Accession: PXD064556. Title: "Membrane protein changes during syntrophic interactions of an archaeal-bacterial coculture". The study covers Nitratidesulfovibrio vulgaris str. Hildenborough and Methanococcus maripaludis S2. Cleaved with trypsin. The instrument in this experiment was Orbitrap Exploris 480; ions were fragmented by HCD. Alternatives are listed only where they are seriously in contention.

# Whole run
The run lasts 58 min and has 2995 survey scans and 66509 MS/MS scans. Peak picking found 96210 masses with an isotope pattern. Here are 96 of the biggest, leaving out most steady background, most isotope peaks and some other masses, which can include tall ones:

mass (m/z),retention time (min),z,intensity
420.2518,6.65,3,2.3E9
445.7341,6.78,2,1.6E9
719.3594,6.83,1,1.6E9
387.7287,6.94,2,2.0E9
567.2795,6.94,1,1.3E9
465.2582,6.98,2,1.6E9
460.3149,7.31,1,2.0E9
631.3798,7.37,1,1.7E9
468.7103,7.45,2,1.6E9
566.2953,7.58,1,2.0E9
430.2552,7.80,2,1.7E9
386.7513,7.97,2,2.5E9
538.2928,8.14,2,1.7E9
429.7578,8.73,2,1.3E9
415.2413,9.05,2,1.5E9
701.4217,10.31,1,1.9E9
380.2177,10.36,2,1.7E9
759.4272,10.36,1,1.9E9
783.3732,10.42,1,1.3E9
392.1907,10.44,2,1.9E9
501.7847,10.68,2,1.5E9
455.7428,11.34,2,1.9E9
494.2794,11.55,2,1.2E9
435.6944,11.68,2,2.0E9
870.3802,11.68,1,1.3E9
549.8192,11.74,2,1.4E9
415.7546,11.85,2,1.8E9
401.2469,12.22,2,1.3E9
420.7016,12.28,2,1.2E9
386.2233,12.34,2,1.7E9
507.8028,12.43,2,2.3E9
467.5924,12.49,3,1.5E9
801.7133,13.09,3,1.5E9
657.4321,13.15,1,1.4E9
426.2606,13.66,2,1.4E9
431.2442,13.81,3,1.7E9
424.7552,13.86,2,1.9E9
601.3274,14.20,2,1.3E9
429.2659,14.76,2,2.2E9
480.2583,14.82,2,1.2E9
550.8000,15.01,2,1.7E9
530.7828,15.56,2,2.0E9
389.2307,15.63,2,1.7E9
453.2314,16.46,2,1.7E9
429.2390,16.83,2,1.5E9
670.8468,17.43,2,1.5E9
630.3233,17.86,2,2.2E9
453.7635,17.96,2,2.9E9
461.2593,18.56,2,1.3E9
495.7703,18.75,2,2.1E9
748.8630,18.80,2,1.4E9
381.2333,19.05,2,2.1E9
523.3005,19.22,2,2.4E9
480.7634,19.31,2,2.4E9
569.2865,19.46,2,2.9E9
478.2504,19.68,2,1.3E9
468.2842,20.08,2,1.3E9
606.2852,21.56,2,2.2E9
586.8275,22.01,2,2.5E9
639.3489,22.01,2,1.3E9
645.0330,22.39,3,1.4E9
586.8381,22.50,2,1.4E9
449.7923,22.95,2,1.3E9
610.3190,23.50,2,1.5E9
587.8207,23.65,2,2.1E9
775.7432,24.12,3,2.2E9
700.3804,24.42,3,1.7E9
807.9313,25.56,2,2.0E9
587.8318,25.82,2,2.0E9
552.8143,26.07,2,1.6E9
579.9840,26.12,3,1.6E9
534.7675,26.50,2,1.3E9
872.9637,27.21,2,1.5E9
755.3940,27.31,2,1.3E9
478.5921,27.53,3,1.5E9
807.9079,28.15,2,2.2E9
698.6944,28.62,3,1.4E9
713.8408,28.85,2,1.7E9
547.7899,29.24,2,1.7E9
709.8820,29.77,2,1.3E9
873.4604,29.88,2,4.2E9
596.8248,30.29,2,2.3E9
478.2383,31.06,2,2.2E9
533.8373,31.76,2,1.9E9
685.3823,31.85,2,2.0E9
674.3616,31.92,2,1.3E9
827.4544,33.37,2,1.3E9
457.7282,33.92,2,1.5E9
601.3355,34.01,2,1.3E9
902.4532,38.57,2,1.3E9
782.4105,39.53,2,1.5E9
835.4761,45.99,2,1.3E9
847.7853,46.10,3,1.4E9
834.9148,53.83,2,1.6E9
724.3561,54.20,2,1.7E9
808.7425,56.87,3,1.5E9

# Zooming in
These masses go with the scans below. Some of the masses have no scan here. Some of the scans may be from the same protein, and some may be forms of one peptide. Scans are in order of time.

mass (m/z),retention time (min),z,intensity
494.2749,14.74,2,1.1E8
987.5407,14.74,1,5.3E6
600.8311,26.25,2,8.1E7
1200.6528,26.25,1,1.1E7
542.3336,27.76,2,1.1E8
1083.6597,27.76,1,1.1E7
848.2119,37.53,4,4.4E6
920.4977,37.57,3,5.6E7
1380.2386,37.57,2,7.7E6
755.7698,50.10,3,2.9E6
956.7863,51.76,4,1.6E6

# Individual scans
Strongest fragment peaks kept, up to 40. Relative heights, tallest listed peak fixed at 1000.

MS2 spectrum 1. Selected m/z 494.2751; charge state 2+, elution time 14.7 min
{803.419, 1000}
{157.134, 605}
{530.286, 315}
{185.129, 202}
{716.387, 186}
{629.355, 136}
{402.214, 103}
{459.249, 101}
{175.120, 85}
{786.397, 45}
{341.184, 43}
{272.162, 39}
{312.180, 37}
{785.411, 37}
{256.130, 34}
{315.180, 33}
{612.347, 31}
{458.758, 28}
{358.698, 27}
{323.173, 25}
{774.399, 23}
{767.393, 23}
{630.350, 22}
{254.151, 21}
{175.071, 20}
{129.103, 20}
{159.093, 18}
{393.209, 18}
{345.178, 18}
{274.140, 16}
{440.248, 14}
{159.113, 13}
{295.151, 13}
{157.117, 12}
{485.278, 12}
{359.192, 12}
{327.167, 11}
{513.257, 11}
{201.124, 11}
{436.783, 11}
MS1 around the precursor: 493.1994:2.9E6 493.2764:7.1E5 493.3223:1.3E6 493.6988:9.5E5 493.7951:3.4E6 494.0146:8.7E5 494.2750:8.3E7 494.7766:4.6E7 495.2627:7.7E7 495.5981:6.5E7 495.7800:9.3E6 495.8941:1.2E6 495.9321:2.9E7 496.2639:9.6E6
Match: AISSVAFHR
Estimated confidence: confident
Other contenders: -
Protein: Phosphoenolpyruvate synthase (DVU_1833, Q72B07, Nitratidesulfovibrio vulgaris)
Annotation: 157.134 = a2; 175.071 = int. SS; 175.120 = y1; 185.129 = b2; 201.124 = int. IS; 254.151 = b3-H2O; 256.130 = int. SSV-H2O; 272.162 = b3; 274.140 = int. SSV; 295.151 = y2-NH3; 312.180 = y2; 315.180 = y5 2+; 341.184 = b4-H2O; 345.178 = int. SSVA; 358.698 = y6 2+; 359.192 = b4; 393.209 = y7-H2O 2+; 402.214 = y7 2+; 440.248 = b5-H2O; 458.758 = y8 2+; 459.249 = y3; 513.257 = y4-NH3; 530.286 = y4; 629.355 = y5; 716.387 = y6; 785.411 = y7-H2O; 786.397 = y7-NH3; 803.419 = y7

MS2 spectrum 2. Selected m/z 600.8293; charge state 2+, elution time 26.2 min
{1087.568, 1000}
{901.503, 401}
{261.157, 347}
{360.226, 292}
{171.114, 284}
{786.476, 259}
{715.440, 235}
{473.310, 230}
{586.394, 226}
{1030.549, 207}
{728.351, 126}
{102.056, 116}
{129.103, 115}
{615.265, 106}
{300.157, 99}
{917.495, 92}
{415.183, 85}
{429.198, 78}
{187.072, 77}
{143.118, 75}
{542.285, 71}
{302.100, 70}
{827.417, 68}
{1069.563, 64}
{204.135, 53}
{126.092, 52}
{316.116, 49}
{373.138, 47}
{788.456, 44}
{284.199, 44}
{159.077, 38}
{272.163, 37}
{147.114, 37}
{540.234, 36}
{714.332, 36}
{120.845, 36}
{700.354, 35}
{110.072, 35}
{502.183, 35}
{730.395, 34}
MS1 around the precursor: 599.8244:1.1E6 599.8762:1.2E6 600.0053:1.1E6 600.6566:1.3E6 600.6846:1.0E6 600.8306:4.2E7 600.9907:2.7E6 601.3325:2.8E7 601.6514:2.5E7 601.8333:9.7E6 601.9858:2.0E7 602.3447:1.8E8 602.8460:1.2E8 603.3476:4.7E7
Match: IGEDAELLVGGK
Estimated confidence: confident
Other contenders: -
Protein: Phosphoenolpyruvate synthase (DVU_1833, Q72B07, Nitratidesulfovibrio vulgaris)
Annotation: 102.056 = imm E; 129.103 = y1-H2O; 143.118 = a2; 147.114 = y1; 159.077 = int. GE-CO; 171.114 = b2; 187.072 = int. GE; 204.135 = y2; 261.157 = y3; 272.163 = a3; 300.157 = b3; 302.100 = int. GED; 316.116 = int. EDA; 360.226 = y4; 373.138 = int. GEDA; 415.183 = b4; 429.198 = int. DAEL; 473.310 = y5; 586.394 = y6; 615.265 = b6; 700.354 = a7; 715.440 = y7; 728.351 = b7; 786.476 = y8; 901.503 = y9; 1030.549 = y10; 1069.563 = y11-H2O; 1087.568 = y11

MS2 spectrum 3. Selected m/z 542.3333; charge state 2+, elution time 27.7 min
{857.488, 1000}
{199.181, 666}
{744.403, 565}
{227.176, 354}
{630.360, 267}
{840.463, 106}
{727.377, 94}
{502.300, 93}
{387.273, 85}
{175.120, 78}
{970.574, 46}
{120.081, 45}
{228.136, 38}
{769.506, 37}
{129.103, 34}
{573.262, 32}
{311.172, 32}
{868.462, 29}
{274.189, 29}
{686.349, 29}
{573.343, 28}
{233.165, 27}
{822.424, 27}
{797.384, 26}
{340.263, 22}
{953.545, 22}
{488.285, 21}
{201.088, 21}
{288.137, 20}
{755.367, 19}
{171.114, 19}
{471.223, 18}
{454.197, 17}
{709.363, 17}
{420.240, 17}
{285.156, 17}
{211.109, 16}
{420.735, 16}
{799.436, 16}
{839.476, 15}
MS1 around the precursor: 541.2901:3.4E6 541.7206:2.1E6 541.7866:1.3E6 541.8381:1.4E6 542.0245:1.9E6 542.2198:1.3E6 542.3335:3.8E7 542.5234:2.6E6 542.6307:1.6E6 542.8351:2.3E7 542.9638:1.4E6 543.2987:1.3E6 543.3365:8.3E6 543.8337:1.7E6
Match: LILNGADIVR
Estimated confidence: confident
Other contenders: -
Protein: Phosphoenolpyruvate synthase (DVU_1833, Q72B07, Nitratidesulfovibrio vulgaris)
Annotation: 175.120 = y1; 199.181 = a2; 227.176 = b2; 228.136 = int. LN; 274.189 = y2; 285.156 = int. LNG; 340.263 = b3; 387.273 = y3; 420.240 = y8-H2O 2+; 420.735 = y8-NH3 2+; 502.300 = y4; 573.343 = y5; 630.360 = y6; 727.377 = y7-NH3; 744.403 = y7; 839.476 = y8-H2O; 840.463 = y8-NH3; 857.488 = y8; 953.545 = y9-NH3; 970.574 = y9

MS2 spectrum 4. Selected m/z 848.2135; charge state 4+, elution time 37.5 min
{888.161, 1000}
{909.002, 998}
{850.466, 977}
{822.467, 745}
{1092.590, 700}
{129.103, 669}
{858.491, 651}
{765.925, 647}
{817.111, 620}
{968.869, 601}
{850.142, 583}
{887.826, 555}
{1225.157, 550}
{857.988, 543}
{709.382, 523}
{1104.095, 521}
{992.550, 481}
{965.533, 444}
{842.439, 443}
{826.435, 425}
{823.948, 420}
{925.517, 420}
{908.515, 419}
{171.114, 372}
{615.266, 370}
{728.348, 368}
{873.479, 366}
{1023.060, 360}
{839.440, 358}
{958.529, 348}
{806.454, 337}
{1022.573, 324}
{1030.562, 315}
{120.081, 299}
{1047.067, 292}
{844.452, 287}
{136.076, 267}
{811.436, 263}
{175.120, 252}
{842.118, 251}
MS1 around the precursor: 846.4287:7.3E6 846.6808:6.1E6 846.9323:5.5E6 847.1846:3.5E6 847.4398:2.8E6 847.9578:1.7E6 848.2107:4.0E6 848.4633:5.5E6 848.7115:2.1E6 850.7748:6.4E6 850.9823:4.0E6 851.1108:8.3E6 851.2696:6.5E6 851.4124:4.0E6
Match: IGEDAELLVGGKNYNTALISQVEGIRTPQFR as its M+1 isotope
Estimated confidence: confident
Other contenders: -
Protein: Phosphoenolpyruvate synthase (DVU_1833, Q72B07, Nitratidesulfovibrio vulgaris)
Annotation: 120.081 = imm F; 136.076 = imm Y; 171.114 = b2; 175.120 = y1; 615.266 = b6; 709.382 = y12 2+; 728.348 = b7; 765.925 = y13 2+; 817.111 = y22 3+; 822.467 = y14 2+; 850.142 = y23 3+; 857.988 = y15 2+; 858.491 = y15 2+ iso1; 887.826 = y24 3+; 888.161 = y24 3+ iso1; 908.515 = y16 2+; 925.517 = y25 3+; 965.533 = y17 2+; 1030.562 = y28 3+; 1047.067 = y18 2+; 1092.590 = y30 3+; 1104.095 = y19 2+; 1225.157 = y22 2+

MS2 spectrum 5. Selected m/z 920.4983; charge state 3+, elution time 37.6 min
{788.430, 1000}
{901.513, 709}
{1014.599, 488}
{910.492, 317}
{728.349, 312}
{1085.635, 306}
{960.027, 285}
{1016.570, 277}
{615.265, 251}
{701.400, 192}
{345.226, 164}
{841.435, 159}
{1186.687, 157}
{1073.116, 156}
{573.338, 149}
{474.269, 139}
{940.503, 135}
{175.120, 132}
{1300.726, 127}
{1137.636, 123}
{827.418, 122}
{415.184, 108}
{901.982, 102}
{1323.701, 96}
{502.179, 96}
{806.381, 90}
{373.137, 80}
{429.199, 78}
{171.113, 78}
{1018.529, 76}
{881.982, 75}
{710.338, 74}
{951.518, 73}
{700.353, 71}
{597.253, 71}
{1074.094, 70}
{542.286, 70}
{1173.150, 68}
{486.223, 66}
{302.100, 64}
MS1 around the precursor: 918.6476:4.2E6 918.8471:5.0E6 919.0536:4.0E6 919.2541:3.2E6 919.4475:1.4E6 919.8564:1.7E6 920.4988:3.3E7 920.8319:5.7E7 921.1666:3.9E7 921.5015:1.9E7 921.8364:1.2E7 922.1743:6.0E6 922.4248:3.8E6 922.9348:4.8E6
Against scan 2, the neutral mass is about 1558.83 Da heavier. Shared peaks include that scan's b2, b4, b6 and b7.
Match: IGEDAELLVGGKNYNTALISQVEGIR
Estimated confidence: confident
Other contenders: -
Protein: Phosphoenolpyruvate synthase (DVU_1833, Q72B07, Nitratidesulfovibrio vulgaris)
Annotation: 171.113 = b2; 175.120 = y1; 302.100 = int. GED; 345.226 = y3; 373.137 = int. GEDA; 415.184 = b4; 429.199 = int. DAEL; 474.269 = y4; 486.223 = b5; 573.338 = y5; 597.253 = b6-H2O; 615.265 = b6; 700.353 = a7; 701.400 = y6; 710.338 = b7-H2O; 728.349 = b7; 788.430 = y7; 841.435 = b8; 881.982 = y16 2+; 901.513 = y8; 901.982 = y17-NH3 2+; 910.492 = y17 2+; 940.503 = b9; 951.518 = y18-NH3 2+; 960.027 = y18 2+; 1014.599 = y9; 1016.570 = y19 2+; 1073.116 = y20 2+; 1085.635 = y10; 1137.636 = y21 2+; 1173.150 = y22 2+; 1186.687 = y11; 1300.726 = y12; 1323.701 = y25 2+

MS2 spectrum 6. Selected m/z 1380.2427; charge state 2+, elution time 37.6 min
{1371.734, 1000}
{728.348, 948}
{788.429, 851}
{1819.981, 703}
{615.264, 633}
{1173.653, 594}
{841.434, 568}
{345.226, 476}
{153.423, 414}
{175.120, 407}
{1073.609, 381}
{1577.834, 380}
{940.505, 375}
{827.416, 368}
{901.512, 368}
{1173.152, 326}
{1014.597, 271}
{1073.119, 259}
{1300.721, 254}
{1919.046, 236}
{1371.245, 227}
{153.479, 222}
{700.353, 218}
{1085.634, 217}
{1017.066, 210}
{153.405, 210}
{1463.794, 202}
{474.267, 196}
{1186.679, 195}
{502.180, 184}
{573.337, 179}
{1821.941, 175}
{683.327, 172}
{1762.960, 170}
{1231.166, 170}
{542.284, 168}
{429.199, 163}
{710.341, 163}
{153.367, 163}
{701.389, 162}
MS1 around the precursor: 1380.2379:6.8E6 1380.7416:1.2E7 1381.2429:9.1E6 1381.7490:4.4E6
The same neutral mass as scan 5, at another charge and at about the same time. Recurring here: that scan's y7, y8, y9, y10, y11, y12, y20 2+ and y22 2+.
Match: IGEDAELLVGGKNYNTALISQVEGIR
Estimated confidence: confident
Other contenders: -
Protein: Phosphoenolpyruvate synthase (DVU_1833, Q72B07, Nitratidesulfovibrio vulgaris)
Annotation: 175.120 = y1; 345.226 = y3; 429.199 = int. DAEL; 474.267 = y4; 573.337 = y5; 615.264 = b6; 700.353 = a7; 701.389 = y6; 710.341 = b7-H2O; 728.348 = b7; 788.429 = y7; 841.434 = b8; 901.512 = y8; 940.505 = b9; 1014.597 = y9; 1073.119 = y20 2+; 1085.634 = y10; 1173.152 = y22 2+; 1173.653 = y22 2+ iso1; 1186.679 = y11; 1300.721 = y12; 1371.245 = parent-H2O 2+; 1371.734 = parent-NH3 2+; 1463.794 = y13; 1577.834 = y14; 1762.960 = y16; 1819.981 = y17; 1919.046 = y18

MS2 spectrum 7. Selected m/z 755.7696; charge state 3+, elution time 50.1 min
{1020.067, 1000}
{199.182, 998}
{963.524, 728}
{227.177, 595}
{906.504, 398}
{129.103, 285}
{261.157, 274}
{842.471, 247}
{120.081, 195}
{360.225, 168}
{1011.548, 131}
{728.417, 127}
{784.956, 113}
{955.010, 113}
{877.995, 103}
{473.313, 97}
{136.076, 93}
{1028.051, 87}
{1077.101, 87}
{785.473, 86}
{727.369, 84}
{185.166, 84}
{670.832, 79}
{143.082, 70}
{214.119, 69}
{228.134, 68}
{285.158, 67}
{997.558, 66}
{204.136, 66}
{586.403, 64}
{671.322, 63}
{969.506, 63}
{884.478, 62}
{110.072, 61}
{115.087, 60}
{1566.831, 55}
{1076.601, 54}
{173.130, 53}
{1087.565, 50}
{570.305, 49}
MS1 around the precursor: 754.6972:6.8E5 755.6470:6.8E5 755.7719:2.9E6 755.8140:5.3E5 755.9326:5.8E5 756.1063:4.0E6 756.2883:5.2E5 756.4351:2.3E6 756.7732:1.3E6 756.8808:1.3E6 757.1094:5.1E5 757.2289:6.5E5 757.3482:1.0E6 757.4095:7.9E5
Relative to scan 2, the neutral mass is about 1064.64 Da heavier. Recurring here: scan 2's y2, y3, y4, y5, y6 and y11.
Match: LILNGADIVRIGEDAELLVGGK
Estimated confidence: confident
Other contenders: -
Protein: Phosphoenolpyruvate synthase (DVU_1833, Q72B07, Nitratidesulfovibrio vulgaris)
Annotation: 129.103 = y1-H2O; 199.182 = a2; 204.136 = y2; 214.119 = int. VGG; 227.177 = b2; 228.134 = int. LN; 261.157 = y3; 285.158 = int. LNG; 360.225 = y4; 473.313 = y5; 586.403 = y6; 728.417 = y14 2+; 784.956 = y15 2+; 842.471 = y16 2+; 877.995 = y17 2+; 884.478 = y9-NH3; 906.504 = y18 2+; 955.010 = y19-NH3 2+; 963.524 = y19 2+; 1011.548 = y20-NH3 2+; 1020.067 = y20 2+; 1076.601 = y21 2+; 1077.101 = y21 2+ iso1; 1087.565 = y11

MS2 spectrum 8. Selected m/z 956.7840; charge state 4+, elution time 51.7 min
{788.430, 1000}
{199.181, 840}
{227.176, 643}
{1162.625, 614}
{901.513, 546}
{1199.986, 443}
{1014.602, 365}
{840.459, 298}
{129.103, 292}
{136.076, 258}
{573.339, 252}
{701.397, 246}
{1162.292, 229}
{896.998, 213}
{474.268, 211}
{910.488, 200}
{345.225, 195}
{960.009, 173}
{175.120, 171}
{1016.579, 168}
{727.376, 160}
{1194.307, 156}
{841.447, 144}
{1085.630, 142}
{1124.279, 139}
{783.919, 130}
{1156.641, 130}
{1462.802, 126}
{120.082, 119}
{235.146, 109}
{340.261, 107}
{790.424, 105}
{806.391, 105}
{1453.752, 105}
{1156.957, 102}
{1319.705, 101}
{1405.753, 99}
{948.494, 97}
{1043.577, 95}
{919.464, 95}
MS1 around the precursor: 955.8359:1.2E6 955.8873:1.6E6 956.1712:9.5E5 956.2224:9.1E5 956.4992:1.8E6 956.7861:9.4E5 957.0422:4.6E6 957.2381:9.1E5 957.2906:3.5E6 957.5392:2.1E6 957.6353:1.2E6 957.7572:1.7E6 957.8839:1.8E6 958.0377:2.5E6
Against scan 5, the neutral mass is about 1064.63 Da heavier. Shared peaks include scan 5's y5, y6, y7, y8, y9, y10, y17 2+ and y19 2+.
Match: LILNGADIVRIGEDAELLVGGKNYNTALISQVEGIR
Estimated confidence: fairly confident
Other contenders: -
Protein: Phosphoenolpyruvate synthase (DVU_1833, Q72B07, Nitratidesulfovibrio vulgaris)
Annotation: 136.076 = imm Y; 175.120 = y1; 199.181 = a2; 227.176 = b2; 340.261 = b3; 345.225 = y3; 474.268 = y4; 573.339 = y5; 701.397 = y6; 788.430 = y7; 840.459 = b16 2+; 896.998 = b17 2+; 901.513 = y8; 910.488 = y17 2+; 1014.602 = y9; 1016.579 = y19 2+; 1085.630 = y10; 1124.279 = y32 3+; 1162.292 = y33 3+; 1162.625 = y33 3+ iso1; 1199.986 = y34 3+; 1319.705 = b25 2+; 1405.753 = b27 2+; 1462.802 = b14-NH3

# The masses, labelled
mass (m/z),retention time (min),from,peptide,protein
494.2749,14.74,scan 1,AISSVAFHR,Phosphoenolpyruvate synthase (Q72B07)
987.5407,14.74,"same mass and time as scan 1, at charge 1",AISSVAFHR,Phosphoenolpyruvate synthase (Q72B07)
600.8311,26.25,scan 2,IGEDAELLVGGK,Phosphoenolpyruvate synthase (Q72B07)
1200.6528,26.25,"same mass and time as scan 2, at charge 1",IGEDAELLVGGK,Phosphoenolpyruvate synthase (Q72B07)
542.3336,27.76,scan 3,LILNGADIVR,Phosphoenolpyruvate synthase (Q72B07)
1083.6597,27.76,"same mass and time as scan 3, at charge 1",LILNGADIVR,Phosphoenolpyruvate synthase (Q72B07)
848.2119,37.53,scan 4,IGEDAELLVGGKNYNTALISQVEGIRTPQFR as its M+1 isotope,Phosphoenolpyruvate synthase (Q72B07)
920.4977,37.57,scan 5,IGEDAELLVGGKNYNTALISQVEGIR,Phosphoenolpyruvate synthase (Q72B07)
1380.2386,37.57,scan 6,IGEDAELLVGGKNYNTALISQVEGIR,Phosphoenolpyruvate synthase (Q72B07)
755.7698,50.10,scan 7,LILNGADIVRIGEDAELLVGGK,Phosphoenolpyruvate synthase (Q72B07)
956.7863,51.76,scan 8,LILNGADIVRIGEDAELLVGGKNYNTALISQVEGIR,Phosphoenolpyruvate synthase (Q72B07)

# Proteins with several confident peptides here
- Scans 1, 2, 3, 4, 5, 6, 7 and 8: 7 peptides of Phosphoenolpyruvate synthase (DVU_1833, Q72B07, Nitratidesulfovibrio vulgaris). These scans cover residues 27-76 of its 1191 residues.